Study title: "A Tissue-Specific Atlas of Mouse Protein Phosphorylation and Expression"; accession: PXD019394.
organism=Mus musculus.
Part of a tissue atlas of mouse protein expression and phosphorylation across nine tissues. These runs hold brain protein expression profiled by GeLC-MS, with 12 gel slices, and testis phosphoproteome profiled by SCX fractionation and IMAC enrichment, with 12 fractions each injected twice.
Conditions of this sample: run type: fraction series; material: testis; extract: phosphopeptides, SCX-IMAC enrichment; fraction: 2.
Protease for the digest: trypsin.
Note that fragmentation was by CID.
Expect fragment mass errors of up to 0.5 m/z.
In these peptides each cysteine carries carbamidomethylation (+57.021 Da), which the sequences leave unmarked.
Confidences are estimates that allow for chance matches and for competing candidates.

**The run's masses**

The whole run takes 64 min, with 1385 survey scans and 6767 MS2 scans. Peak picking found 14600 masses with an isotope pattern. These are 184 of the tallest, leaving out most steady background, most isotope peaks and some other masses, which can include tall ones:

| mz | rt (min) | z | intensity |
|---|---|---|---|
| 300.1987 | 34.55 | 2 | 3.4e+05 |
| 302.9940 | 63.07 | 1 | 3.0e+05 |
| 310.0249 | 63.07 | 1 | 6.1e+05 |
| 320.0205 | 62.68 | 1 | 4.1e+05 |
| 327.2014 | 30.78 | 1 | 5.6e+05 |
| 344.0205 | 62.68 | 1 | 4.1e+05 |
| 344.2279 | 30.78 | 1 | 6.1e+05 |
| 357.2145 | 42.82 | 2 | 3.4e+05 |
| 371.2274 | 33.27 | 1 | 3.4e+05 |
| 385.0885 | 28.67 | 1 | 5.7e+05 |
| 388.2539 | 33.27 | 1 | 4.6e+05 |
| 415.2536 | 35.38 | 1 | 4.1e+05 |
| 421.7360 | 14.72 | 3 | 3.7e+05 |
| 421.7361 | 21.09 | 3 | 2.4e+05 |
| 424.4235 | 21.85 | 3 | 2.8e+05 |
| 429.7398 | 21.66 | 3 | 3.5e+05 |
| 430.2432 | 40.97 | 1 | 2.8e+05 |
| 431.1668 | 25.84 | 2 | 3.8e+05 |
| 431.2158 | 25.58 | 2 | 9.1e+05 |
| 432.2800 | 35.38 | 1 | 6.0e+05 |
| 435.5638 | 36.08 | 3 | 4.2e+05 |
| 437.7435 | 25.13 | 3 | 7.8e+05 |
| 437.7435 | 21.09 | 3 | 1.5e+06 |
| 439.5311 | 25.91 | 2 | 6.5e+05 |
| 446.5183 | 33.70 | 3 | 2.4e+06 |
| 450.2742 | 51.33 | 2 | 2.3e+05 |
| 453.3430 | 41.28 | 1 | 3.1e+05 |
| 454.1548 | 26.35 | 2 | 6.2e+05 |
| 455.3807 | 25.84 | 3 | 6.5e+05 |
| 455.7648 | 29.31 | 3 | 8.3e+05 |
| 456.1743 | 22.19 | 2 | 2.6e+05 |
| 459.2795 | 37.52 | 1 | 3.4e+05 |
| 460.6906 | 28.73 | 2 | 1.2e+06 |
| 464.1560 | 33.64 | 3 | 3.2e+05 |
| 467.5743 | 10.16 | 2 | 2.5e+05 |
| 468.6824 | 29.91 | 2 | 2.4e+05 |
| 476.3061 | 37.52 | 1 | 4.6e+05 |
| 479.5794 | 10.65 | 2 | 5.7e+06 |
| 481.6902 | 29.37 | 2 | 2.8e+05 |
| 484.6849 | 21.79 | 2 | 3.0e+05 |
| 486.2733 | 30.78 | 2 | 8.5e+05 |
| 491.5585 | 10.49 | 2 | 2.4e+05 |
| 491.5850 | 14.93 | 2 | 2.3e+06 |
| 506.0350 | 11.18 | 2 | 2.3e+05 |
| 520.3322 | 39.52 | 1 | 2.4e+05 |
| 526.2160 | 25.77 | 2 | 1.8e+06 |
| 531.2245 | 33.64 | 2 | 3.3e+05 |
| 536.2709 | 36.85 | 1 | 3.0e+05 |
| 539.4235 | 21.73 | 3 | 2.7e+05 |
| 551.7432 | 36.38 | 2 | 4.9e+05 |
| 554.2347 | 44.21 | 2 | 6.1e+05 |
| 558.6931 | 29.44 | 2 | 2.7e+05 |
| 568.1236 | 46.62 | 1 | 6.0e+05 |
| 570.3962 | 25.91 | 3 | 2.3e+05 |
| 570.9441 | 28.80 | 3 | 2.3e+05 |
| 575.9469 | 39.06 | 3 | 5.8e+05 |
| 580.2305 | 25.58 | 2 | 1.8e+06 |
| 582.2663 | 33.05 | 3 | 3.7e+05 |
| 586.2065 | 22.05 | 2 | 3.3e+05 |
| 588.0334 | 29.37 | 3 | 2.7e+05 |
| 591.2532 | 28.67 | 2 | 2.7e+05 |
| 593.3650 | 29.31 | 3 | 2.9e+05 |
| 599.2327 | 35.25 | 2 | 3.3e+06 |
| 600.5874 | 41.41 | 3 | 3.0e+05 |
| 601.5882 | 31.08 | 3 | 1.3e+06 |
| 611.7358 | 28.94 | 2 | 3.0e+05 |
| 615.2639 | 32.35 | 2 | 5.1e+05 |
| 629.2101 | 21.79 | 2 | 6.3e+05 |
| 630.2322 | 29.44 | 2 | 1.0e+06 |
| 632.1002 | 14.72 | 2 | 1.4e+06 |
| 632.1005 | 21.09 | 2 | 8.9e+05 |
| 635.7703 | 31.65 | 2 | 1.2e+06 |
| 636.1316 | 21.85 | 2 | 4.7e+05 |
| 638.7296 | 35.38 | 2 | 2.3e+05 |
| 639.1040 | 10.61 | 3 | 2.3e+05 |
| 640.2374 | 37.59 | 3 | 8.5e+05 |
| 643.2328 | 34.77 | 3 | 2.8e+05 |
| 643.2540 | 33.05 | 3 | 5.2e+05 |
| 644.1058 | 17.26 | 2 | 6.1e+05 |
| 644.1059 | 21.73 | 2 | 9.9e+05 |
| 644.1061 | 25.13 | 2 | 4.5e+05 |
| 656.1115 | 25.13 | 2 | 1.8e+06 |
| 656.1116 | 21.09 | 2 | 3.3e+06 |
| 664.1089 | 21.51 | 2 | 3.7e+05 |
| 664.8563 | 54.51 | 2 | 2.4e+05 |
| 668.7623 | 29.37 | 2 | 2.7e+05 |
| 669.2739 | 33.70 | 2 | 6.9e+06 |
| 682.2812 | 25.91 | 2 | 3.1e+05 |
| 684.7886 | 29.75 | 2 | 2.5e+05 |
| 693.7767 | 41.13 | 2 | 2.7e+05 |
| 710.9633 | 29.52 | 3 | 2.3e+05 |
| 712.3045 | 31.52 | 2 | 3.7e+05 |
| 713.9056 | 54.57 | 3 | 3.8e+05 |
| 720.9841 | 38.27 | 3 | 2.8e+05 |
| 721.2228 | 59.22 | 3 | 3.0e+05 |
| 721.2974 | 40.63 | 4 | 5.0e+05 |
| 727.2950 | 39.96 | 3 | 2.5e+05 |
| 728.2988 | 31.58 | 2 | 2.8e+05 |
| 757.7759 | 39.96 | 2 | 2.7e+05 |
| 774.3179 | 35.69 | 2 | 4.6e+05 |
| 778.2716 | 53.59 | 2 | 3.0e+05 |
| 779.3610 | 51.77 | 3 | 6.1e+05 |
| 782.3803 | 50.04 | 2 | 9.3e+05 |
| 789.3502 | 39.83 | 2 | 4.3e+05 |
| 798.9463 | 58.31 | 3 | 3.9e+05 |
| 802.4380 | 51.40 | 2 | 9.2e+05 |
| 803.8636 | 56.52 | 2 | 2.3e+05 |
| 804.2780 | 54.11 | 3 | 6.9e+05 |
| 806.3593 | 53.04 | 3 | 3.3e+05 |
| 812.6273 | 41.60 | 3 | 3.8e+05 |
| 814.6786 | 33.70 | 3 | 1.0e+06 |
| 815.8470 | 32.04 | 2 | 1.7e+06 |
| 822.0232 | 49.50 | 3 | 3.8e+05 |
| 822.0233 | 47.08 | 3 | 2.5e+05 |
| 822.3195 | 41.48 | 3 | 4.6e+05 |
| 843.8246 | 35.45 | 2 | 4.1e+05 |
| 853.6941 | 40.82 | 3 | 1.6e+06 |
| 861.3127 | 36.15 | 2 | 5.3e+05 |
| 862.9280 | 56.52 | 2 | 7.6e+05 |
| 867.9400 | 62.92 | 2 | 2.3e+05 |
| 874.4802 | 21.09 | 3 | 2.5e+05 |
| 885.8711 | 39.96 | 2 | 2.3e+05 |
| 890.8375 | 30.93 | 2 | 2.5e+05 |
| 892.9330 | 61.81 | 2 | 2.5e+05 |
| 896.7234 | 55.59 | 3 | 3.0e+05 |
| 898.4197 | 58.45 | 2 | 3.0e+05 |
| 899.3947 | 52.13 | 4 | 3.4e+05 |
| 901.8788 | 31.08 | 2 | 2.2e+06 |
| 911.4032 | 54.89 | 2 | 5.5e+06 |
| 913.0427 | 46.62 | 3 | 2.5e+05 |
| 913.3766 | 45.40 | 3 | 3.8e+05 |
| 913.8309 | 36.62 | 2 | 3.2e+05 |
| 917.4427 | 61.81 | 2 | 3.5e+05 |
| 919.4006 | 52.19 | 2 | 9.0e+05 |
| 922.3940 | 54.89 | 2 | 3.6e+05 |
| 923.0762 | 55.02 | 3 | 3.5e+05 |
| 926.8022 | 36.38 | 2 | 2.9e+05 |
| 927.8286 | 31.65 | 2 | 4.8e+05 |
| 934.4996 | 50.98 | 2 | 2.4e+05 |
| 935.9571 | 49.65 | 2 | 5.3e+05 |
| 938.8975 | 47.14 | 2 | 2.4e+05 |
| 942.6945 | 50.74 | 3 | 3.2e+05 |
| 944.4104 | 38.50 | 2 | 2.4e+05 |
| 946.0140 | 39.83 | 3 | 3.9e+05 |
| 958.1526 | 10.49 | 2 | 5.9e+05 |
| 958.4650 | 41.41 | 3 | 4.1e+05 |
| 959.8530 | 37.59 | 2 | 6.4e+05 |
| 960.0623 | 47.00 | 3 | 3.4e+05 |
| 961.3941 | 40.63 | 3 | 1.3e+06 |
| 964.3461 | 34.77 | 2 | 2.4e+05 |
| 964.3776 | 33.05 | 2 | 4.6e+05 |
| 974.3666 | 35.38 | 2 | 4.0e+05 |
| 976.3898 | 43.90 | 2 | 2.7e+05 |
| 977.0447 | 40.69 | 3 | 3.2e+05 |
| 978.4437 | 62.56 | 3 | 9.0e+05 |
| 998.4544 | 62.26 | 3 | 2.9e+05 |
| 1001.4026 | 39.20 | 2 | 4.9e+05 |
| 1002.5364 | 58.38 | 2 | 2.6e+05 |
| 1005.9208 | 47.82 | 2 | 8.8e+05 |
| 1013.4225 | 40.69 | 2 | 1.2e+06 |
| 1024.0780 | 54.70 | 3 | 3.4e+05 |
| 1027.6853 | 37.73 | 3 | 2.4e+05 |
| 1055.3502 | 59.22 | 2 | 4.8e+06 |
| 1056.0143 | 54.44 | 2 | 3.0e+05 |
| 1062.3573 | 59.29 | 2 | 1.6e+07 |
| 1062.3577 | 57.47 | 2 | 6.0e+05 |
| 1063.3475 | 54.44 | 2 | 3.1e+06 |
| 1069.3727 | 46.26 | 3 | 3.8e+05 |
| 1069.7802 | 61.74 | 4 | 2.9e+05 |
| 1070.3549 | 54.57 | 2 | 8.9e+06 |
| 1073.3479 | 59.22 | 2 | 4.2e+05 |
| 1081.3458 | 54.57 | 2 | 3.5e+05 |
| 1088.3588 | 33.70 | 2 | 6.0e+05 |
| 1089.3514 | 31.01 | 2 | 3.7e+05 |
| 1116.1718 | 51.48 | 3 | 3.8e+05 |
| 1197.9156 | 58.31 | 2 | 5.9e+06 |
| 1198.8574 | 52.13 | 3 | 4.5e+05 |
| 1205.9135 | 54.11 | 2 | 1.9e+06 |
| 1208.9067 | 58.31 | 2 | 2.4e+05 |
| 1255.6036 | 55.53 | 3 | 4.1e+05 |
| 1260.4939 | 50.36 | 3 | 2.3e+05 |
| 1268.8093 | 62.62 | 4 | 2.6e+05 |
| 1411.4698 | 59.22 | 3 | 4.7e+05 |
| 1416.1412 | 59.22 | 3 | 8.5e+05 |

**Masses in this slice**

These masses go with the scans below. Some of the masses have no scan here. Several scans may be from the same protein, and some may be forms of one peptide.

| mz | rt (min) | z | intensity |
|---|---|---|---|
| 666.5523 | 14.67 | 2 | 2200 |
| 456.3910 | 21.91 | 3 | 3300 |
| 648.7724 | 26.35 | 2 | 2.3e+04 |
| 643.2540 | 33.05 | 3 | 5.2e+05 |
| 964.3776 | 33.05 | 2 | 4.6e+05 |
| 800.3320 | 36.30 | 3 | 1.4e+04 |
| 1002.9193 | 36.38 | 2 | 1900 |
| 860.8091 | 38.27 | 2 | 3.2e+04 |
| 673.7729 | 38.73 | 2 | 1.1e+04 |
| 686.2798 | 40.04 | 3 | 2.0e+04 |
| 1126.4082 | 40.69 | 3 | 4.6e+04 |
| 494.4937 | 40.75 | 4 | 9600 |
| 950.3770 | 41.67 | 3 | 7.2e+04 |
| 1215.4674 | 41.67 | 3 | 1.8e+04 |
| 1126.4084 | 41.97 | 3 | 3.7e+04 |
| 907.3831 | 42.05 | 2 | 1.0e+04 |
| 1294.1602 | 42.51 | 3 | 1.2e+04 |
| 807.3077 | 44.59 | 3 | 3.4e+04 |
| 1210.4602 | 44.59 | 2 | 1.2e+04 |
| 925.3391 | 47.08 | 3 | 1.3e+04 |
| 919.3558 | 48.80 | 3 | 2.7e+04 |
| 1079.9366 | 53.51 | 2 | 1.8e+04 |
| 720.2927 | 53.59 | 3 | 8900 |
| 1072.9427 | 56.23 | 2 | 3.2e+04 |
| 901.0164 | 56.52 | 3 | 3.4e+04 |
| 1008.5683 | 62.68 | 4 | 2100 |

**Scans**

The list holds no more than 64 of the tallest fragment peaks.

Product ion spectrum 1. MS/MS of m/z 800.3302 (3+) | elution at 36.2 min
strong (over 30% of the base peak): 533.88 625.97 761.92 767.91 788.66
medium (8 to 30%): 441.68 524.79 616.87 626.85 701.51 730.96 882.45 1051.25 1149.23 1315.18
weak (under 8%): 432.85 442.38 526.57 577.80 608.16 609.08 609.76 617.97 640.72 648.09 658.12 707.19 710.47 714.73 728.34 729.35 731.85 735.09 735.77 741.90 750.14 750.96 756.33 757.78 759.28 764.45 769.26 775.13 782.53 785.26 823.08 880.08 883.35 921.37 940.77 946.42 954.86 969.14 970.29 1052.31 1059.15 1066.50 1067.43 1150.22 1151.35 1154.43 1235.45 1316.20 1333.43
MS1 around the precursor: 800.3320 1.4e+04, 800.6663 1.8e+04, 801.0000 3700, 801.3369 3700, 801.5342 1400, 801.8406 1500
Possible sequences: none found

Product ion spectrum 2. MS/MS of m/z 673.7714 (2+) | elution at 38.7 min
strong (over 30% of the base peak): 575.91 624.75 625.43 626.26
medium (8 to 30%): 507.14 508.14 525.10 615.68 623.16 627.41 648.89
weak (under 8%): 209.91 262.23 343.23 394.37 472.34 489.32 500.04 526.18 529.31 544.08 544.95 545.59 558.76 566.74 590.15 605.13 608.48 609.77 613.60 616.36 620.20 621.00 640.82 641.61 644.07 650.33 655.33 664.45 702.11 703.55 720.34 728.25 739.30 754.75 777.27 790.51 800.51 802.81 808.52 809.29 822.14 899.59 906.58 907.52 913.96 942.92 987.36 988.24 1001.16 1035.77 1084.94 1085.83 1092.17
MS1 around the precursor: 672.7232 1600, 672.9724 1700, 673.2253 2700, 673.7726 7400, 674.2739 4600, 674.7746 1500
Possible sequences: {"SS[+79.9663]ADS[+79.9663]LPGPISR": "uncertain, 60%", "S[+79.9663]SADS[+79.9663]LPGPISR": "uncertain, 40%"}
Same sequence; the site is what is uncertain.
From: Nuclear receptor coactivator 5 (Ncoa5, Q91W39)
Labelled peaks, assuming the first: 262.23 = y2 | 343.23 = b4-H3PO4 | 472.34 = y4 | 590.15 = b5-H2O | 608.48 = y6-H2O | 623.16 = b6-H3PO4 | 624.75 = parent-H3PO4^2+ | 626.26 = y6 | 627.41 = y6 isotope | 720.34 = b7-H3PO4 | 777.27 = b8-H3PO4 | 808.52 = y8-H3PO4 | 906.58 = y8 | 987.36 = b10-H3PO4 | 988.24 = b10-H3PO4 isotope

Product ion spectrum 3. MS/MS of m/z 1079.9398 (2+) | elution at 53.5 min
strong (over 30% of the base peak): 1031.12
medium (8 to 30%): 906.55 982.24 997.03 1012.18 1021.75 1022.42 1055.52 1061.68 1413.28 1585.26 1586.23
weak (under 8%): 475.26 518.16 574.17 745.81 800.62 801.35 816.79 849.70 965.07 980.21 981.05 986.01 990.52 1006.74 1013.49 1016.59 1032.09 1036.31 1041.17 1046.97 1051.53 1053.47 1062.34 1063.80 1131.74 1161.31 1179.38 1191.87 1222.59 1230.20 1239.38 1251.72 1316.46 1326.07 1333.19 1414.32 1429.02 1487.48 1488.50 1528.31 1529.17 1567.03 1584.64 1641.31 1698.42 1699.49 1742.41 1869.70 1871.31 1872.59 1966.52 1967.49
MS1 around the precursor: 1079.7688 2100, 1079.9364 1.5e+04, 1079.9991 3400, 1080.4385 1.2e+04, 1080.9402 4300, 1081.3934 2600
Possible sequences: {"VTFLIGDSM[+15.9949]S[+79.9663]PDS[+79.9663]DTELR": "probable, 90%", "VTFLIGDSM[+15.9949]S[+79.9663]PDSDT[+79.9663]ELR": "outside chance, 10%"}
Same sequence; the site is what is uncertain.
From: Folliculin-interacting protein 1 (Fnip1, Q68FD7)
Labelled peaks, assuming the first: 518.16 = y4 | 574.17 = b5 | 800.62 = y14-H3PO4^2+ | 849.70 = y14^2+ | 906.55 = y15^2+ | 980.21 = b9 | 1012.18 = y8 | 1021.75 = y17-H2O^2+ or y17-NH3^2+ | 1031.12 = parent-H3PO4^2+ | 1161.31 = y9-H2O | 1179.38 = y9 | 1413.28 = y11 | 1414.32 = y11 isotope | 1487.48 = y13-H3PO4 | 1488.50 = y13-H3PO4 isotope | 1528.31 = y12 | 1585.26 = y13 | 1586.23 = y13 isotope | 1641.31 = b14 | 1698.42 = y14 | 1699.49 = y14 isotope | 1742.41 = b15 | 1871.31 = b16 | 1966.52 = b17-H2O | 1967.49 = b17-H2O isotope

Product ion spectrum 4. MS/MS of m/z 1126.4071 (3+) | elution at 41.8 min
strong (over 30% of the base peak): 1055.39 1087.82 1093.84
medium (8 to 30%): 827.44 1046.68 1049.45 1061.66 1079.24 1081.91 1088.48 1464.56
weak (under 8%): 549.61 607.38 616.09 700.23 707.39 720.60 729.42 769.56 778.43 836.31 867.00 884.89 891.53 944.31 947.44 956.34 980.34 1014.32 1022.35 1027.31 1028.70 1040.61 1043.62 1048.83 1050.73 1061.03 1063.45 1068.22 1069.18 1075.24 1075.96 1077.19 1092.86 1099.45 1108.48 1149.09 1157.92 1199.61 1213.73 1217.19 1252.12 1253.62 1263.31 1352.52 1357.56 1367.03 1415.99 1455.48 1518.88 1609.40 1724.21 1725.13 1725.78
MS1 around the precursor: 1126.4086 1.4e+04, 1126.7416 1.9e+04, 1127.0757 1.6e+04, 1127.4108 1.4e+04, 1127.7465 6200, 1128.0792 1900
Possible sequences: {"GPAGS[+79.9663]PCEEGDDVEEDGTS[+79.9663]DLRDEASS[+79.9663]VTR": "outside chance, 30%", "GPAGS[+79.9663]PCEEGDDVEEDGTS[+79.9663]DLRDEAS[+79.9663]SVTR": "outside chance, 25%", "GPAGS[+79.9663]PCEEGDDVEEDGTS[+79.9663]DLRDEASSVT[+79.9663]R": "outside chance, 15%", "GPAGS[+79.9663]PCEEGDDVEEDGT[+79.9663]SDLRDEASS[+79.9663]VTR": "outside chance, 5%"}
Same sequence; the site is what is uncertain.
From: Zinc finger CCCH domain-containing protein 18 (Zc3h18, Q0P678), if the peptide is right
Labelled peaks, assuming the first: 700.23 = y6 | 778.43 = y14-H3PO4^2+ | 827.44 = y14^2+ | 884.89 = y15^2+ | 1022.35 = b10 | 1063.45 = y18^2+ | 1093.84 = parent-H3PO4^3+ | 1157.92 = y21-H3PO4^2+ | 1367.03 = y24-H3PO4^2+ | 1455.48 = y25-H2O^2+ | 1464.56 = y25^2+ | 1609.40 = b15

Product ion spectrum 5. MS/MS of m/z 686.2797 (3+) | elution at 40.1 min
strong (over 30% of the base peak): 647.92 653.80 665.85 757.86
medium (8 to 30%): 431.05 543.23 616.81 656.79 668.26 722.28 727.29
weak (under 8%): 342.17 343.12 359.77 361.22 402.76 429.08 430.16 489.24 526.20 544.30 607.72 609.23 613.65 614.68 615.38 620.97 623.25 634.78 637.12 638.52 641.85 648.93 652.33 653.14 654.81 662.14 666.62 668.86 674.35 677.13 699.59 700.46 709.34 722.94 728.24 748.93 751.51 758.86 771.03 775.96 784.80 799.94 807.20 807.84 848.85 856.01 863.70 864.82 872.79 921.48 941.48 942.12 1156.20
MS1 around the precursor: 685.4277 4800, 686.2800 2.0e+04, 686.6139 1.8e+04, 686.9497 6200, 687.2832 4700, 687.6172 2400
Possible sequences: {"SQIDVALS[+79.9663]QDS[+79.9663]TYQGER": "uncertain, 60%", "SQIDVALS[+79.9663]QDST[+79.9663]YQGER": "outside chance, 30%", "SQIDVALSQDS[+79.9663]T[+79.9663]YQGER": "outside chance, 5%"}
Same sequence; the site is what is uncertain.
From: Regulator of nonsense transcripts 1 (Upf1, Q9EPU0)
Labelled peaks, assuming the first: 343.12 = y3-H2O | 361.22 = y3 | 489.24 = y4 | 526.20 = b5-NH3 | 543.23 = b5 | 544.30 = b5 isotope | 616.81 = y10-H3PO4^2+ | 652.33 = y5 | 653.80 = parent-H3PO4^3+ | 656.79 = y10-H2O^2+ | 665.85 = y10^2+ | 722.28 = y11^2+ | 727.29 = b7 | 728.24 = b7 isotope | 757.86 = y12^2+ | 784.80 = b13^2+ | 799.94 = b14-H3PO4^2+ | 848.85 = b14^2+ | 864.82 = y14^2+ | 921.48 = y15^2+

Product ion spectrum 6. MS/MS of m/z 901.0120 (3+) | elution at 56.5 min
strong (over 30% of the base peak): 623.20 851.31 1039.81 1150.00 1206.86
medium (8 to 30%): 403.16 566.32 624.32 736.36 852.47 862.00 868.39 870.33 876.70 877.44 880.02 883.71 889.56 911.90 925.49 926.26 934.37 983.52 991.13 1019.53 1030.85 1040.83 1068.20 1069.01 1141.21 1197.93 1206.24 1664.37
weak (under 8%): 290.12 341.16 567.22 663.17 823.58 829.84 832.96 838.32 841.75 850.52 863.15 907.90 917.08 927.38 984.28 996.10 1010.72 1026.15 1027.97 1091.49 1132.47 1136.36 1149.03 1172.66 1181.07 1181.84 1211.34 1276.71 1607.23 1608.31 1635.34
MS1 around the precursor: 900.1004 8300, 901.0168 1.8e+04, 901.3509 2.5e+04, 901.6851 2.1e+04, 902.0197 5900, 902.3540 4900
Possible sequences: {"GLAVAGGGES[+79.9663]SDS[+79.9663]EDDGWDIGYLDR": "uncertain, 60%", "GLAVAGGGES[+79.9663]S[+79.9663]DSEDDGWDIGYLDR": "outside chance, 25%", "GLAVAGGGESS[+79.9663]DS[+79.9663]EDDGWDIGYLDR": "outside chance, 10%"}
Same sequence; the site is what is uncertain.
From: Ankyrin repeat, SAM and basic leucine zipper domain-containing protein 1 (Asz1, Q8VD46)
Labelled peaks, assuming the first: 290.12 = y2 | 341.16 = b4 | 403.16 = y3 | 566.32 = y4 | 567.22 = y4 isotope | 623.20 = y5 | 624.32 = y5 isotope | 736.36 = y6 | 832.96 = b17^2+ | 851.31 = y7 | 852.47 = y7 isotope | 876.70 = b18-H3PO4^2+ | 911.90 = y15^2+ | 926.26 = b18^2+ | 934.37 = b19-H3PO4^2+ | 983.52 = b19^2+ | 991.13 = b20-H3PO4^2+ | 1010.72 = y17-H3PO4^2+ | 1019.53 = b21-H3PO4^2+ | 1030.85 = b20-H2O^2+ | 1039.81 = b20^2+ | 1068.20 = b21^2+ or y19-H3PO4^2+ | 1136.36 = y20-H2O^2+ | 1150.00 = b22^2+ | 1181.07 = y21^2+ | 1181.84 = y22-H3PO4^2+ | 1197.93 = b23-H2O^2+ or b23-NH3^2+ | 1206.86 = b23^2+ | 1664.37 = b17

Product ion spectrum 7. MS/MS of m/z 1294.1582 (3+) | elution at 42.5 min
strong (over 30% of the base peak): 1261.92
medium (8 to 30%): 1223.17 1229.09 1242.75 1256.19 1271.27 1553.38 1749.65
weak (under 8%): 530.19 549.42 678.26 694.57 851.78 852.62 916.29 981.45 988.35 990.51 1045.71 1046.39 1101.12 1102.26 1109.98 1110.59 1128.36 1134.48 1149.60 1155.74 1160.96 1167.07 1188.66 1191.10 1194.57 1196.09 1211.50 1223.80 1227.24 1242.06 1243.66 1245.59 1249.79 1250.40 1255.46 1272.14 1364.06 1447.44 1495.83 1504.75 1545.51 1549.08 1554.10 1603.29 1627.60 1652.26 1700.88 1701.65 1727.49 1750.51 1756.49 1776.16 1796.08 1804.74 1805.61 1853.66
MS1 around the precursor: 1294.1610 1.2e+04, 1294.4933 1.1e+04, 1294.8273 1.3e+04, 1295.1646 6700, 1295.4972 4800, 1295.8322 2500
Possible sequences: {"NST[+79.9663]PS[+79.9663]EPDS[+79.9663]GQGPPAEEEEGEEEAAKEEAEAQGVR": "uncertain, 45%", "NS[+79.9663]TPS[+79.9663]EPDS[+79.9663]GQGPPAEEEEGEEEAAKEEAEAQGVR": "outside chance, 30%", "NS[+79.9663]T[+79.9663]PSEPDS[+79.9663]GQGPPAEEEEGEEEAAKEEAEAQGVR": "outside chance, 20%"}
Same sequence; the site is what is uncertain.
From: Hepatoma-derived growth factor (Hdgf, P51859)
Labelled peaks, assuming the first: 530.19 = y5 | 678.26 = b6-H3PO4 | 1045.71 = y19^2+ | 1242.75 = y23^2+ | 1256.19 = y34^3+ | 1261.92 = parent-H3PO4^3+ | 1271.27 = y24^2+ | 1553.38 = y29^2+ | 1652.26 = y31-H3PO4^2+ | 1700.88 = y32-H3PO4^2+ | 1749.65 = y32^2+ | 1804.74 = b34-H3PO4^2+ | 1853.66 = b34^2+

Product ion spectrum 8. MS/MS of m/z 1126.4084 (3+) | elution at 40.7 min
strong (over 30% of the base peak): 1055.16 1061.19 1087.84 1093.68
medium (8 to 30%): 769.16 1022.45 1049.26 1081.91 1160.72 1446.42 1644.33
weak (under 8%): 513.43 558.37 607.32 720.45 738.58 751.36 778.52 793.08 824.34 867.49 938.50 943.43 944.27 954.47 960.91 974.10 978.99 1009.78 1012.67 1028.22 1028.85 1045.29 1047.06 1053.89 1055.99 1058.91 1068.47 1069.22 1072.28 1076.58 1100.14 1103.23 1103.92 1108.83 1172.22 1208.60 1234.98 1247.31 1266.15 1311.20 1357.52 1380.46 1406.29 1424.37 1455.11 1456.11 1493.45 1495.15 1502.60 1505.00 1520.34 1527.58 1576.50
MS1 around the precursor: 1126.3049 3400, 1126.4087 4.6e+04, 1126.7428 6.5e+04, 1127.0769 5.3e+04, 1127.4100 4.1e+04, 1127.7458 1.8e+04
Possible sequences: {"GPAGSPCEEGDDVEEDGT[+79.9663]S[+79.9663]DLRDEAS[+79.9663]SVTR": "outside chance, 35%", "GPAGSPCEEGDDVEEDGT[+79.9663]S[+79.9663]DLRDEASS[+79.9663]VTR": "outside chance, 30%", "GPAGSPCEEGDDVEEDGT[+79.9663]S[+79.9663]DLRDEASSVT[+79.9663]R": "outside chance, 5%"}
Same sequence; the site is what is uncertain.
From: Zinc finger CCCH domain-containing protein 18 (Zc3h18, Q0P678), if the peptide is right
Labelled peaks, assuming the first: 558.37 = y10-H3PO4^2+ | 1053.89 = y17^2+ | 1093.68 = parent-H3PO4^3+ | 1160.72 = y19^2+ | 1527.58 = y27-H3PO4^2+ | 1576.50 = y27^2+ | 1644.33 = b16

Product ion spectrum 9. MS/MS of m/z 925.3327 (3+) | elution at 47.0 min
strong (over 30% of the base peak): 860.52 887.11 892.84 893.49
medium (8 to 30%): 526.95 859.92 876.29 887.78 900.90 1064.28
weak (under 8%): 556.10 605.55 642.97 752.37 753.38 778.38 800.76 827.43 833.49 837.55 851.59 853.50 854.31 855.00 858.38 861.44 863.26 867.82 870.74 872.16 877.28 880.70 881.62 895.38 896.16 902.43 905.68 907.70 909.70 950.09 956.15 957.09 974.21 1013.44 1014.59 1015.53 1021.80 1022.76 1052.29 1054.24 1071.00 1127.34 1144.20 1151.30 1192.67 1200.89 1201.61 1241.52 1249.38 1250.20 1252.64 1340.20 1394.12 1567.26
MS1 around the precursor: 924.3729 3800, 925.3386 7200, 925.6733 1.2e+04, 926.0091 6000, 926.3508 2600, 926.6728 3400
Possible sequences: {"LYLDELEGS[+79.9663]GNS[+79.9663]GAS[+79.9663]CKDSSGEMK": "outside chance, 35%", "LYLDELEGS[+79.9663]GNS[+79.9663]GASCKDSS[+79.9663]GEMK": "outside chance, 10%", "LYLDELEGS[+79.9663]GNS[+79.9663]GASCKDS[+79.9663]SGEMK": "outside chance, 10%", "LYLDELEGS[+79.9663]GNSGASCKDS[+79.9663]S[+79.9663]GEMK": "outside chance, 10%"}
Same sequence; the site is what is uncertain.
From: Golgi-associated PDZ and coiled-coil motif-containing protein (Gopc, Q8BH60), if the peptide is right
Labelled peaks, assuming the first: 752.37 = y13^2+ | 753.38 = y7 | 876.29 = b7 | 877.28 = b7 isotope | 887.78 = y23^3+ | 892.84 = parent-H3PO4^3+ | 900.90 = y17-H3PO4^2+ | 1071.00 = y19^2+

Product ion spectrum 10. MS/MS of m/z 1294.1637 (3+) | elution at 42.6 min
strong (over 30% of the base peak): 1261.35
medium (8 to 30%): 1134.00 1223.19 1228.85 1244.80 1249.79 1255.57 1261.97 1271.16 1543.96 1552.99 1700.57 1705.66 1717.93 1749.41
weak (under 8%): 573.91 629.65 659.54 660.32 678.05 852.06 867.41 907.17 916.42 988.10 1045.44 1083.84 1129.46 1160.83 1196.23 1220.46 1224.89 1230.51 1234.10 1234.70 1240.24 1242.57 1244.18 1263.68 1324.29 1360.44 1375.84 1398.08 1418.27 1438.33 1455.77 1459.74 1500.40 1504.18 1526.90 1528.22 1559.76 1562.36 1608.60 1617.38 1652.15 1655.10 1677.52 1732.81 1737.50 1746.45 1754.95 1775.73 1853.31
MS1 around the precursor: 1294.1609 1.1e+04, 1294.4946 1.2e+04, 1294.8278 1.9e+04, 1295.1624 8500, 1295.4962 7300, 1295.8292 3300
Possible sequences: {"NST[+79.9663]PS[+79.9663]EPDS[+79.9663]GQGPPAEEEEGEEEAAKEEAEAQGVR": "uncertain, 45%", "NS[+79.9663]TPS[+79.9663]EPDS[+79.9663]GQGPPAEEEEGEEEAAKEEAEAQGVR": "outside chance, 25%", "NS[+79.9663]T[+79.9663]PSEPDS[+79.9663]GQGPPAEEEEGEEEAAKEEAEAQGVR": "outside chance, 25%"}
Same sequence; the site is what is uncertain.
From: Hepatoma-derived growth factor (Hdgf, P51859)
Labelled peaks, assuming the first: 659.54 = y6 | 852.06 = y16^2+ | 916.42 = y17^2+ | 1045.44 = y19^2+ | 1134.00 = b21-H3PO4^2+ | 1261.35 = parent-H3PO4^3+ | 1271.16 = y24^2+ | 1455.77 = y28-H3PO4^2+ | 1504.18 = y29-H3PO4^2+ | 1552.99 = y29^2+ | 1652.15 = y31-H3PO4^2+ | 1749.41 = y32^2+ | 1775.73 = b32^2+

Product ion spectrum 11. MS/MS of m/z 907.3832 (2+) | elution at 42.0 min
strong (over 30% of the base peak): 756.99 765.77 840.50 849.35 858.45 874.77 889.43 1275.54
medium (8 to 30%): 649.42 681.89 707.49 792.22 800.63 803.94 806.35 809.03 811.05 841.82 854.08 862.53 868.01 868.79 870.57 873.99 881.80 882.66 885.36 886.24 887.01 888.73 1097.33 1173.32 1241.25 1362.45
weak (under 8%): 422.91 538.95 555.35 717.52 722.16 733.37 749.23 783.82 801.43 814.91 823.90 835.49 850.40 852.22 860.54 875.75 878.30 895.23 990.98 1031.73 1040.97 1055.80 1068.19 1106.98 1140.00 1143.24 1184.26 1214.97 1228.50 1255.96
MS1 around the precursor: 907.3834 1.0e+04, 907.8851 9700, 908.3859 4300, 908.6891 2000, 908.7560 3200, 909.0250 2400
Possible sequences: {"VLTQMGSPHNPISS[+79.9663]VS[+79.9663]": "uncertain, 45%", "VLTQMGSPHNPIS[+79.9663]S[+79.9663]VS": "outside chance, 35%", "VLTQMGSPHNPIS[+79.9663]SVS[+79.9663]": "outside chance, 5%", "VLTQMGS[+79.9663]PHNPISS[+79.9663]VS": "outside chance, 5%"}
Same sequence; the site is what is uncertain.
From: Mothers against decapentaplegic homolog 1 (Smad1, P70340) (or a close relative)
Labelled peaks, assuming the first: 538.95 = y4 | 555.35 = b5-H2O | 681.89 = b13^2+ | 749.23 = y6 | 765.77 = b15-H3PO4^2+ | 792.22 = y14-H2O^2+ | 809.03 = y15-H3PO4^2+ | 858.45 = parent-H3PO4^2+ | 1097.33 = y9 | 1143.24 = y11-H3PO4 | 1184.26 = y10 | 1241.25 = y11 | 1275.54 = b12 | 1362.45 = b13

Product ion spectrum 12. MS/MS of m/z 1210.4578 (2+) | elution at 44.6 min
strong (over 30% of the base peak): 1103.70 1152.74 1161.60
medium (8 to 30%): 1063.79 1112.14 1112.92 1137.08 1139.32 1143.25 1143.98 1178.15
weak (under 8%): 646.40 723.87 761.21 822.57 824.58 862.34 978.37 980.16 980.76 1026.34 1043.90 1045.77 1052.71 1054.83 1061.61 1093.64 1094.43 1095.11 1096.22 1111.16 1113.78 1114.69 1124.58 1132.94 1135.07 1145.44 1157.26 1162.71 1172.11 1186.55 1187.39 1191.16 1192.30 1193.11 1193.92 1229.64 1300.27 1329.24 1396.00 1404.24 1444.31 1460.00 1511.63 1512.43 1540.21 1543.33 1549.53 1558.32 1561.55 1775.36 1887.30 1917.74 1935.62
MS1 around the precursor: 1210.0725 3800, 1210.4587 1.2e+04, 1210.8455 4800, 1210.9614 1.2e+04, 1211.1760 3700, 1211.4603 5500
Possible sequences: {"S[+79.9663]LHGEFSAS[+79.9663]DS[+79.9663]SLTDIQETR": "outside chance, 20%", "S[+79.9663]LHGEFSAS[+79.9663]DSS[+79.9663]LTDIQETR": "outside chance, 20%", "SLHGEFS[+79.9663]AS[+79.9663]DS[+79.9663]SLTDIQETR": "outside chance, 15%", "SLHGEFS[+79.9663]AS[+79.9663]DSS[+79.9663]LTDIQETR": "outside chance, 10%"}
Same sequence; the site is what is uncertain.
From: Signal-induced proliferation-associated 1-like protein 1 (Sipa1l1, Q8C0T5), if the peptide is right
Labelled peaks, assuming the first: 646.40 = y5 | 761.21 = y6 | 862.34 = y7 | 978.37 = b9-H3PO4 | 1063.79 = b18-H2O^2+ | 1161.60 = parent-H3PO4^2+ | 1191.16 = b10 | 1192.30 = b10 isotope | 1229.64 = y10 | 1511.63 = y12 | 1512.43 = y12 isotope | 1558.32 = b13 | 1561.55 = b14-H3PO4 | 1917.74 = b17-H3PO4

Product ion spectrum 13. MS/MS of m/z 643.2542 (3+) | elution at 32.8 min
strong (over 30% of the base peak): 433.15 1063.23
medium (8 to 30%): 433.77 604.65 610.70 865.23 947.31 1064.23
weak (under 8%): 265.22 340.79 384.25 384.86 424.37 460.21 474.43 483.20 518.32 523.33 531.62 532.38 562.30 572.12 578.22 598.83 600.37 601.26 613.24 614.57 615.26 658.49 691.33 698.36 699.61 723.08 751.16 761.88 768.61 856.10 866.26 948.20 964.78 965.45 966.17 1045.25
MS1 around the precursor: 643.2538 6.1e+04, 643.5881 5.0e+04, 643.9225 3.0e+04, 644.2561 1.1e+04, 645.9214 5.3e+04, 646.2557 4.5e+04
Possible sequences: {"TS[+79.9663]SKESS[+79.9663]PVPS[+79.9663]PTLDR": "outside chance, 35%", "TSS[+79.9663]KESS[+79.9663]PVPS[+79.9663]PTLDR": "outside chance, 25%", "T[+79.9663]SSKESS[+79.9663]PVPS[+79.9663]PTLDR": "outside chance, 20%"}
Same sequence; the site is what is uncertain.
From: Spectrin beta chain, non-erythrocytic 1 (Sptbn1, Q62261), if the peptide is right
Labelled peaks, assuming the first: 384.25 = y7-H3PO4^2+ | 433.15 = y7^2+ | 433.77 = b8-H3PO4^2+ or y8-H3PO4^2+ | 601.26 = y5 | 610.70 = parent-H3PO4^3+ | 658.49 = y11^2+ | 723.08 = y12^2+ | 865.23 = y7 | 947.31 = y8-NH3 or b8-NH3 | 965.45 = b9-H3PO4 | 1063.23 = b9 | 1064.23 = b9 isotope

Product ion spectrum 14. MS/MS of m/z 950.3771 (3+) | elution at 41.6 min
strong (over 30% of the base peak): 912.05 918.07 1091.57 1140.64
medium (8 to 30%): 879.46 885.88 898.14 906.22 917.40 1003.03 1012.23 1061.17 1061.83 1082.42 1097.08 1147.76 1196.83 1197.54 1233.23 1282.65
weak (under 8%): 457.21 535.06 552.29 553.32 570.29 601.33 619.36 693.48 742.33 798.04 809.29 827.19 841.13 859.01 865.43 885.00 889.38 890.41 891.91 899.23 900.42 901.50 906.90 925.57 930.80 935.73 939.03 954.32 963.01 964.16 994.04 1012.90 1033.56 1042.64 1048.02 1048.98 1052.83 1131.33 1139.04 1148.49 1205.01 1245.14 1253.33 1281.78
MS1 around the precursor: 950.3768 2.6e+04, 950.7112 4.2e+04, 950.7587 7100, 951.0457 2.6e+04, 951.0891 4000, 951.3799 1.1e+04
Possible sequences: {"ASQGLISAVENS[+79.9663]ES[+79.9663]DS[+79.9663]SEAKEEVSR": "uncertain, 40%", "ASQGLISAVENS[+79.9663]ES[+79.9663]DSS[+79.9663]EAKEEVSR": "outside chance, 35%", "ASQGLISAVENS[+79.9663]ESDS[+79.9663]S[+79.9663]EAKEEVSR": "outside chance, 15%"}
Same sequence; the site is what is uncertain.
From: Telomere-associated protein RIF1 (Rif1, Q6PR54)
Labelled peaks, assuming the first: 457.21 = b5 | 693.48 = y12-H3PO4^2+ | 742.33 = y12^2+ | 890.41 = y14^2+ | 898.14 = y23^3+ or y15-H3PO4^2+ | 918.07 = parent-H3PO4^3+ | 963.01 = y16-H3PO4^2+ | 1003.03 = b19-H3PO4^2+ or y16-H2O^2+ | 1012.23 = y16^2+ or y17-H3PO4^2+ | 1048.02 = y18-H3PO4^2+ | 1061.17 = y17^2+ | 1091.57 = y19-H3PO4^2+ | 1097.08 = y18^2+ | 1140.64 = y19^2+ | 1196.83 = y20^2+ | 1233.23 = y22-H3PO4^2+

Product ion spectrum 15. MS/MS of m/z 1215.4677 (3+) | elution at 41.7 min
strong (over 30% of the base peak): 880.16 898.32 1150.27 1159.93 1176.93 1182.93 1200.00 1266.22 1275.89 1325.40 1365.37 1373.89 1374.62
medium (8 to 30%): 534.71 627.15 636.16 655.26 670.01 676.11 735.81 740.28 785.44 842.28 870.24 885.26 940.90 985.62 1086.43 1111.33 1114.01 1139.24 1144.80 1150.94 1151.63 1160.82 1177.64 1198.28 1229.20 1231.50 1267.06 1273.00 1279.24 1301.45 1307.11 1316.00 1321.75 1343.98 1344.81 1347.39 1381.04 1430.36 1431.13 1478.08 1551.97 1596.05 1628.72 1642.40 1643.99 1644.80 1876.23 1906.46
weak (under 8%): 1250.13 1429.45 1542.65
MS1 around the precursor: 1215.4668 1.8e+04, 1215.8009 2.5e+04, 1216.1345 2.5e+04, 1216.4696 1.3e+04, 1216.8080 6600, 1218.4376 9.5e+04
Possible sequences: {"DLQGEEIISQDPS[+79.9663]S[+79.9663]SESNAEDS[+79.9663]EDGVTSHVSR": "outside chance, 10%", "DLQGEEIISQDPS[+79.9663]SS[+79.9663]ESNAEDS[+79.9663]EDGVTSHVSR": "outside chance, 5%", "DLQGEEIISQDPS[+79.9663]S[+79.9663]SESNAEDSEDGVTS[+79.9663]HVSR": "outside chance, 5%", "DLQGEEIISQDPS[+79.9663]S[+79.9663]SESNAEDSEDGVTSHVS[+79.9663]R": "outside chance, 5%"}
Same sequence; the site is what is uncertain.
From: Fanconi anemia group D2 protein homolog (Fancd2, Q80V62), if the peptide is right
Labelled peaks, assuming the first: 627.15 = y11^2+ | 735.81 = y14-H3PO4^2+ | 785.44 = y7 or b7 | 842.28 = y8 | 885.26 = y16^2+ | 898.32 = b8 | 940.90 = y17-H2O^2+ | 1086.43 = y10 | 1111.33 = y20-H3PO4^2+ | 1139.24 = b20^2+ or y30^3+ | 1159.93 = y21-H3PO4^2+ or y20^2+ | 1176.93 = y31^3+ | 1182.93 = parent-H3PO4^3+ | 1200.00 = y21-H2O^2+ | 1266.22 = y22^2+ | 1325.40 = b12 | 1373.89 = y24^2+ | 1430.36 = y25^2+ or b25^2+ | 1478.08 = y26-H2O^2+ | 1542.65 = y27-H2O^2+ | 1551.97 = y27^2+ | 1642.40 = b29^2+ or b14-NH3 | 1644.80 = y29^2+

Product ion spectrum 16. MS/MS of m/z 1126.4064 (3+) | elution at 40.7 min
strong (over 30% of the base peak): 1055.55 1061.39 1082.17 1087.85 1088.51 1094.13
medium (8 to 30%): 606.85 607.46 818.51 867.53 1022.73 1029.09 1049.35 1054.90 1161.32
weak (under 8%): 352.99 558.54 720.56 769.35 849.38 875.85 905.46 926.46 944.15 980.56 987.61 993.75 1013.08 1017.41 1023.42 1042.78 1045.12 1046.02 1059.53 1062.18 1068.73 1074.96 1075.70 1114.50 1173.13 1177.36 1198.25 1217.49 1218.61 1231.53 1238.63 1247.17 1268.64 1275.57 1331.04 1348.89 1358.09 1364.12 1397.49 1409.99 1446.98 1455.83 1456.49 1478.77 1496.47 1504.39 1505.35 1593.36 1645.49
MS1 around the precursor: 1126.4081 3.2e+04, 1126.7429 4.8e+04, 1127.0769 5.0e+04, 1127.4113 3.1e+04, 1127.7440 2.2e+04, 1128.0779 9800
Possible sequences: {"GPAGSPCEEGDDVEEDGT[+79.9663]S[+79.9663]DLRDEAS[+79.9663]SVTR": "outside chance, 30%", "GPAGSPCEEGDDVEEDGT[+79.9663]S[+79.9663]DLRDEASS[+79.9663]VTR": "outside chance, 25%", "GPAGSPCEEGDDVEEDGT[+79.9663]S[+79.9663]DLRDEASSVT[+79.9663]R": "outside chance, 10%", "GPAGSPCEEGDDVEEDGTS[+79.9663]DLRDEAS[+79.9663]S[+79.9663]VTR": "outside chance, 5%"}
Same sequence; the site is what is uncertain.
From: Zinc finger CCCH domain-containing protein 18 (Zc3h18, Q0P678), if the peptide is right
Labelled peaks, assuming the first: 558.54 = y10-H3PO4^2+ | 607.46 = y10^2+ | 818.51 = y14-H3PO4^2+ | 867.53 = y14^2+ or b9-H2O | 875.85 = y15-H3PO4^2+ | 1054.90 = y18-H3PO4^2+ | 1094.13 = parent-H3PO4^3+ | 1161.32 = y19^2+ | 1198.25 = y21-H3PO4^2+ | 1217.49 = b22^2+ | 1218.61 = y20^2+ | 1247.17 = y21^2+ | 1397.49 = y12-H3PO4

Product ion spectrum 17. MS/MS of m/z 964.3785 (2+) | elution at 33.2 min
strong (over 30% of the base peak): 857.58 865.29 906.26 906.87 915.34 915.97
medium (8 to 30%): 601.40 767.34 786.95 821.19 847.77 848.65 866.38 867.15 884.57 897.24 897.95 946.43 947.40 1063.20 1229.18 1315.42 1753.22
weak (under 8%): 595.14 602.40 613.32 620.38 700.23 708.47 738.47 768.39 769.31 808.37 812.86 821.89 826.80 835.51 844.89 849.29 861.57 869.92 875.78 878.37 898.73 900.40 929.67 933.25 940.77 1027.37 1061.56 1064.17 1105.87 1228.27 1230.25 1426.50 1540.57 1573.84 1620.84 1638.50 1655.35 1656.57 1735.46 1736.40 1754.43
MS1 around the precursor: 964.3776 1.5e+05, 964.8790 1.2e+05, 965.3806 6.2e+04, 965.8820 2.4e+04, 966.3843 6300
Possible sequences: {"TSS[+79.9663]KESS[+79.9663]PVPS[+79.9663]PTLDR": "favoured, 75%", "TS[+79.9663]SKESS[+79.9663]PVPS[+79.9663]PTLDR": "outside chance, 15%", "T[+79.9663]SSKESS[+79.9663]PVPS[+79.9663]PTLDR": "outside chance, 5%"}
Same sequence; the site is what is uncertain.
From: Spectrin beta chain, non-erythrocytic 1 (Sptbn1, Q62261)
Labelled peaks, assuming the first: 595.14 = b5-H2O | 601.40 = y5 | 602.40 = y5 isotope | 700.23 = b6 | 767.34 = y7-H3PO4 | 768.39 = y7-H3PO4 isotope | 786.95 = y13^2+ | 821.19 = y14-H3PO4^2+ | 849.29 = b7-H2O | 865.29 = y7 | 867.15 = b7 | 915.34 = parent-H3PO4^2+ | 946.43 = y8-H2O | 947.40 = y8-H2O isotope | 1061.56 = y9 | 1063.20 = b9 | 1064.17 = b9 isotope | 1315.42 = y11 | 1426.50 = y12-H2O | 1540.57 = b14-H3PO4 | 1638.50 = b14 | 1735.46 = b15-H2O | 1736.40 = b15-H2O isotope

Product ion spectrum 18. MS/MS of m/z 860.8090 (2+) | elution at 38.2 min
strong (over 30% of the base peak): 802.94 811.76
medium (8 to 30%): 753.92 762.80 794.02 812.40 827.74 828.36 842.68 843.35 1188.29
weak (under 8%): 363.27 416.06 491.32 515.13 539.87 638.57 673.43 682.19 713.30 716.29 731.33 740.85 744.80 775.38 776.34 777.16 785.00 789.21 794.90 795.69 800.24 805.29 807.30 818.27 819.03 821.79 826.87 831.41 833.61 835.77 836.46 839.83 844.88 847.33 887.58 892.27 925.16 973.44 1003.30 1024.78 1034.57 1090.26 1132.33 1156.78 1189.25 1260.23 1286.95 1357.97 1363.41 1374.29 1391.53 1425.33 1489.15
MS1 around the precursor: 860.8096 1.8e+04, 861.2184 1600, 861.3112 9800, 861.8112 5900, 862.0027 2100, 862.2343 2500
Possible sequences: {"MQSSVS[+79.9663]ESS[+79.9663]FQMGR": "favoured, 80%", "MQSSVSES[+79.9663]S[+79.9663]FQMGR": "outside chance, 5%"}
Same sequence; the site is what is uncertain.
From: Synaptopodin-2 (Synpo2, Q91YE8)
Labelled peaks, assuming the first: 363.27 = y3 | 491.32 = y4 | 515.13 = b5-H2O | 682.19 = b6-H2O | 731.33 = b7-H3PO4 | 805.29 = y6 | 811.76 = parent-H3PO4^2+ | 818.27 = b8-H3PO4 | 892.27 = y7 | 1090.26 = y9-H3PO4 | 1132.33 = b10-H3PO4 | 1188.29 = y9 | 1189.25 = y9 isotope | 1363.41 = y12-H3PO4 | 1391.53 = b12-H3PO4

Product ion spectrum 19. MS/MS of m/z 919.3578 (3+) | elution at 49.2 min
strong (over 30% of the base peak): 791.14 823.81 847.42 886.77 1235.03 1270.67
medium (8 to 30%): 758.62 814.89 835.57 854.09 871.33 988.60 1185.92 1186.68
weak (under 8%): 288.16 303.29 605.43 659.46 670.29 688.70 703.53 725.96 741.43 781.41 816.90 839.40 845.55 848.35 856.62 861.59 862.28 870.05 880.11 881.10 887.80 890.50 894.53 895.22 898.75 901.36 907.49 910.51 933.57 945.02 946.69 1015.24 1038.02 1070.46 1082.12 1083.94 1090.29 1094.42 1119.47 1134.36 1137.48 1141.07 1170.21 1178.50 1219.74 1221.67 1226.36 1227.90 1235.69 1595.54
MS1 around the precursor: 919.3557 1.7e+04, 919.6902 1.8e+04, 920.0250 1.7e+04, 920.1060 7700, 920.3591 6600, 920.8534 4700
Possible sequences: {"SEAPPSLVSFAVS[+79.9663]S[+79.9663]EGT[+79.9663]EHGEDQR": "uncertain, 45%", "SEAPPSLVS[+79.9663]FAVS[+79.9663]S[+79.9663]EGTEHGEDQR": "outside chance, 15%", "SEAPPSLVS[+79.9663]FAVS[+79.9663]SEGT[+79.9663]EHGEDQR": "outside chance, 10%", "SEAPPSLVS[+79.9663]FAVSS[+79.9663]EGT[+79.9663]EHGEDQR": "outside chance, 5%"}
Same sequence; the site is what is uncertain.
From: Synaptopodin-2 (Synpo2, Q91YE8), if the peptide is right
Labelled peaks, assuming the first: 288.16 = b3 | 303.29 = y2 | 741.43 = y6 | 758.62 = y20-H3PO4^3+ or y19^3+ | 781.41 = b8 | 791.14 = y21-H3PO4^3+ or y20^3+ | 814.89 = y22-H3PO4^3+ | 823.81 = y21^3+ | 835.57 = y13^2+ | 847.42 = y22^3+ | 862.28 = y14-H2O^2+ | 871.33 = y14^2+ | 886.77 = parent-H3PO4^3+ | 945.02 = y15^2+ | 988.60 = y16^2+ | 1038.02 = y17^2+ | 1178.50 = b22-H3PO4^2+ | 1221.67 = y22-H3PO4^2+ | 1235.03 = y21^2+ | 1270.67 = y22^2+

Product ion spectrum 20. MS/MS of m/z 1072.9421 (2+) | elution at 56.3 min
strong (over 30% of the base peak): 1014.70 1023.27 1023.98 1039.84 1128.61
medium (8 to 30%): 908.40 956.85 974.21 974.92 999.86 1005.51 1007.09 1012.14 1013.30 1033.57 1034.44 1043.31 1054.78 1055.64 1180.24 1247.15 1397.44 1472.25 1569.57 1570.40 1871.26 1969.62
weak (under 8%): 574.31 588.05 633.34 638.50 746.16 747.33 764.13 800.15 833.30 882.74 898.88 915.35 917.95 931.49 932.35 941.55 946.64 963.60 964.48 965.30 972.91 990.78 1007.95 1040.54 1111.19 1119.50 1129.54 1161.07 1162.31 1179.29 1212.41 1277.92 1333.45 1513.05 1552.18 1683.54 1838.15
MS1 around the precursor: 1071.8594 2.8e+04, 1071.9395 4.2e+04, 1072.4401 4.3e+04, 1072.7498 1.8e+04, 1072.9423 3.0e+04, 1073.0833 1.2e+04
Possible sequences: {"VTFLIGDSMS[+79.9663]PDS[+79.9663]DTELR at M+2": "probable, 85%", "VTFLIGDSMS[+79.9663]PDSDT[+79.9663]ELR at M+2": "outside chance, 10%"}
Same sequence; the site is what is uncertain.
From: Folliculin-interacting protein 1 (Fnip1, Q68FD7)
Labelled peaks, assuming the first: 574.31 = b5 | 633.34 = y5 | 800.15 = y6 | 833.30 = b8 | 915.35 = y7 | 946.64 = b9-H2O | 964.48 = b9 | 1012.14 = y8 | 1013.30 = y8 isotope | 1023.27 = parent-H3PO4^2+ | 1033.57 = b10-H3PO4 | 1034.44 = b10-H3PO4 isotope | 1162.31 = y9-NH3 | 1179.29 = y9 | 1212.41 = y10-H3PO4 | 1397.44 = y11 | 1569.57 = y13 | 1570.40 = y13 isotope

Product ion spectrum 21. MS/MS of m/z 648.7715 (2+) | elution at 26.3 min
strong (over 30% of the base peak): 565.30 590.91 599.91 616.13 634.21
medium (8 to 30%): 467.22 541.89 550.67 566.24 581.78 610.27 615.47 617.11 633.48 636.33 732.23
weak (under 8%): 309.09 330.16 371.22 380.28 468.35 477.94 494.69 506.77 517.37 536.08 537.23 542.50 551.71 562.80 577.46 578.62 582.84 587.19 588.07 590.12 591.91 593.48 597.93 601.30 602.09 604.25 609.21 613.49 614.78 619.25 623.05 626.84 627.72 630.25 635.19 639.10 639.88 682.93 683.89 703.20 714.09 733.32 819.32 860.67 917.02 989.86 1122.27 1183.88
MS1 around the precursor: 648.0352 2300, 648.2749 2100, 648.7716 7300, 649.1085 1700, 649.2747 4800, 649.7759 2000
Possible sequences: {"APQT[+79.9663]SS[+79.9663]PPPVR": "uncertain, 60%", "APQT[+79.9663]S[+79.9663]SPPPVR": "outside chance, 35%"}
Same sequence; the site is what is uncertain.
From: Serine/arginine repetitive matrix protein 1 (Srrm1, Q52KI8)
Labelled peaks, assuming the first: 371.22 = y3 | 380.28 = b4-H3PO4 | 467.22 = b5-H3PO4 | 565.30 = y5 | 566.24 = y5 isotope | 599.91 = parent-H3PO4^2+ | 634.21 = b6-H3PO4 or y6-H3PO4 | 714.09 = b6-H2O | 732.23 = y6 or b6 | 819.32 = y7 | 1122.27 = b10

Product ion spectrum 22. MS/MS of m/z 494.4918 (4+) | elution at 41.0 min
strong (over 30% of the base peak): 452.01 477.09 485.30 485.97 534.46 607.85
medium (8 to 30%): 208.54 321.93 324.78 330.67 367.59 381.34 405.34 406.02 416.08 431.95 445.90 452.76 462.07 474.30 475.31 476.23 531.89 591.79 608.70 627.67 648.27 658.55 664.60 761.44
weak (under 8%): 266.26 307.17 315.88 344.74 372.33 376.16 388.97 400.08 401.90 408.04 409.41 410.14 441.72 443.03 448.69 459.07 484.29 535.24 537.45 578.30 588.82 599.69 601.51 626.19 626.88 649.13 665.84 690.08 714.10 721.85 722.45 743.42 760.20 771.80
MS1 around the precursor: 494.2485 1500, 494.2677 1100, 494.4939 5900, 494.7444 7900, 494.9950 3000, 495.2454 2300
Possible sequences: {"PLHGQDLFYEDEDLRK": "probable, 90%"}
From: Phosphofurin acidic cluster sorting protein 1 (Pacs1, Q8K212)
Labelled peaks: 324.78 = b6^2+ | 330.67 = y5^2+ | 381.34 = b7^2+ | 405.34 = b4 | 416.08 = y3 | 445.90 = b8-H2O^2+ | 452.76 = y7^2+ | 534.46 = y8^2+ | 591.79 = b10-H2O^2+ | 607.85 = y9^2+ | 648.27 = b6 | 649.13 = b6 isotope | 658.55 = b11^2+ | 664.60 = y10^2+ | 721.85 = y11^2+ | 743.42 = b7-H2O | 761.44 = b7

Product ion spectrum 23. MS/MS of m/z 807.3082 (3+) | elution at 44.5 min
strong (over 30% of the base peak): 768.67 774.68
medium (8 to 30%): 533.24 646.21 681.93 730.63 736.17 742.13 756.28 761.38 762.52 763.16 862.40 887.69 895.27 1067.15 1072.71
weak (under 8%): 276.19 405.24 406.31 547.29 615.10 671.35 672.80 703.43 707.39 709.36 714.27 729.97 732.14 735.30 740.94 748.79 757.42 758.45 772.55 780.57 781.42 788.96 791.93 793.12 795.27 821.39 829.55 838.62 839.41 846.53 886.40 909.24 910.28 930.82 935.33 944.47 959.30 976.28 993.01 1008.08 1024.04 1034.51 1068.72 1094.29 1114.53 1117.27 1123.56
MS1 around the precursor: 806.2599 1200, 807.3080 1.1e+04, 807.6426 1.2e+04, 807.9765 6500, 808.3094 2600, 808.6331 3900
Possible sequences: {"SLHGEFS[+79.9663]AS[+79.9663]DSS[+79.9663]LTDIQETR": "outside chance, 35%", "SLHGEFS[+79.9663]AS[+79.9663]DS[+79.9663]SLTDIQETR": "outside chance, 30%", "S[+79.9663]LHGEFSAS[+79.9663]DSS[+79.9663]LTDIQETR": "outside chance, 10%", "S[+79.9663]LHGEFSAS[+79.9663]DS[+79.9663]SLTDIQETR": "outside chance, 10%"}
Same sequence; the site is what is uncertain.
From: Signal-induced proliferation-associated 1-like protein 1 (Sipa1l1, Q8C0T5)
Labelled peaks, assuming the first: 276.19 = y2 | 405.24 = y3 | 533.24 = y4 | 547.29 = b10-H3PO4^2+ | 646.21 = y5 | 671.35 = b6 | 672.80 = y11^2+ | 707.39 = y12-H3PO4^2+ | 730.63 = b13-H3PO4^2+ | 756.28 = y12^2+ | 761.38 = y6 | 762.52 = y6 isotope | 774.68 = parent-H3PO4^3+ | 781.42 = b14-H3PO4^2+ | 791.93 = y13^2+ | 862.40 = y7 | 887.69 = b15^2+ | 895.27 = b16-H3PO4^2+ | 909.24 = b8 | 944.47 = b16^2+ | 959.30 = b17-H3PO4^2+ | 993.01 = y17-H3PO4^2+ | 1024.04 = b18-H3PO4^2+ | 1072.71 = b18^2+ | 1123.56 = b19^2+

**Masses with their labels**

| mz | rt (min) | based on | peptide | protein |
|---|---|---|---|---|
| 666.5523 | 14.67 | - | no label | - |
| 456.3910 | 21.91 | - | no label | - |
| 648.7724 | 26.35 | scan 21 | APQT[+79.9663]SS[+79.9663]PPPVR (site uncertain) | Srrm1 |
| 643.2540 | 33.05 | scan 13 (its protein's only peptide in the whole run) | TS[+79.9663]SKESS[+79.9663]PVPS[+79.9663]PTLDR (only a guess) | Sptbn1, if the peptide is right (rests on one peptide) |
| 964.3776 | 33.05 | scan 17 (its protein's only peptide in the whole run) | TSS[+79.9663]KESS[+79.9663]PVPS[+79.9663]PTLDR (site uncertain) | Sptbn1 (rests on one peptide) |
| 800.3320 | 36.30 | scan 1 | no label | - |
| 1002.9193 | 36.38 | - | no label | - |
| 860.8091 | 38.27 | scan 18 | MQSSVS[+79.9663]ESS[+79.9663]FQMGR (site uncertain) | Synpo2 |
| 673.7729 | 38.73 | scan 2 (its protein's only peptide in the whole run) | SS[+79.9663]ADS[+79.9663]LPGPISR (site uncertain) | Ncoa5 (rests on one peptide) |
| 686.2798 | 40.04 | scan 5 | SQIDVALS[+79.9663]QDS[+79.9663]TYQGER (site uncertain) | Upf1 |
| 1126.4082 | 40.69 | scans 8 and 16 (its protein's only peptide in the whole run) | GPAGSPCEEGDDVEEDGT[+79.9663]S[+79.9663]DLRDEAS[+79.9663]SVTR (only a guess) | Zc3h18, if the peptide is right (rests on one peptide) |
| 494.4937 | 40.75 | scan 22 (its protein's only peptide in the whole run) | PLHGQDLFYEDEDLRK | Pacs1 (rests on one peptide) |
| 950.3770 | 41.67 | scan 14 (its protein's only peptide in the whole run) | ASQGLISAVENS[+79.9663]ES[+79.9663]DS[+79.9663]SEAKEEVSR (site uncertain) | Rif1 (rests on one peptide) |
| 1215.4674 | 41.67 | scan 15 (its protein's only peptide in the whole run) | DLQGEEIISQDPS[+79.9663]S[+79.9663]SESNAEDS[+79.9663]EDGVTSHVSR (only a guess) | Fancd2, if the peptide is right (rests on one peptide) |
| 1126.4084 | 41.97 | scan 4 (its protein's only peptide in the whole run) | GPAGS[+79.9663]PCEEGDDVEEDGTS[+79.9663]DLRDEASS[+79.9663]VTR (only a guess) | Zc3h18, if the peptide is right (rests on one peptide) |
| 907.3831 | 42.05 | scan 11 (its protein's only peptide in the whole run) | VLTQMGSPHNPISS[+79.9663]VS[+79.9663] (site uncertain) | Smad1 (or a close relative) (rests on one peptide) |
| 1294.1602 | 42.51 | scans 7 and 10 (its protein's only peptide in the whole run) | NST[+79.9663]PS[+79.9663]EPDS[+79.9663]GQGPPAEEEEGEEEAAKEEAEAQGVR (site uncertain) | Hdgf (rests on one peptide) |
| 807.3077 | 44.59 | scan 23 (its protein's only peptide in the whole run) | SLHGEFS[+79.9663]AS[+79.9663]DSS[+79.9663]LTDIQETR (site uncertain) | Sipa1l1 (rests on one peptide) |
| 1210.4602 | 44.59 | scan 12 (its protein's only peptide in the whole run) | S[+79.9663]LHGEFSAS[+79.9663]DS[+79.9663]SLTDIQETR (only a guess) | Sipa1l1, if the peptide is right (rests on one peptide) |
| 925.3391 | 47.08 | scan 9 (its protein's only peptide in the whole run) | LYLDELEGS[+79.9663]GNS[+79.9663]GAS[+79.9663]CKDSSGEMK (only a guess) | Gopc, if the peptide is right (rests on one peptide) |
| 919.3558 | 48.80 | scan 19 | SEAPPSLVSFAVS[+79.9663]S[+79.9663]EGT[+79.9663]EHGEDQR (only a guess) | Synpo2, if the peptide is right |
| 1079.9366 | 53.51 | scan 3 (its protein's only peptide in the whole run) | VTFLIGDSM[+15.9949]S[+79.9663]PDS[+79.9663]DTELR (site uncertain) | Fnip1 (rests on one peptide) |
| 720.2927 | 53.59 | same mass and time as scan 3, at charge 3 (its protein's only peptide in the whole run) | VTFLIGDSM[+15.9949]S[+79.9663]PDS[+79.9663]DTELR (site uncertain) | Fnip1 (rests on one peptide) |
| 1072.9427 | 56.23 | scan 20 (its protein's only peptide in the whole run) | VTFLIGDSMS[+79.9663]PDS[+79.9663]DTELR at M+2 (site uncertain) | Fnip1 (rests on one peptide) |
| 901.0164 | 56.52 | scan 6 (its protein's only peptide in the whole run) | GLAVAGGGES[+79.9663]SDS[+79.9663]EDDGWDIGYLDR (site uncertain) | Asz1 (rests on one peptide) |
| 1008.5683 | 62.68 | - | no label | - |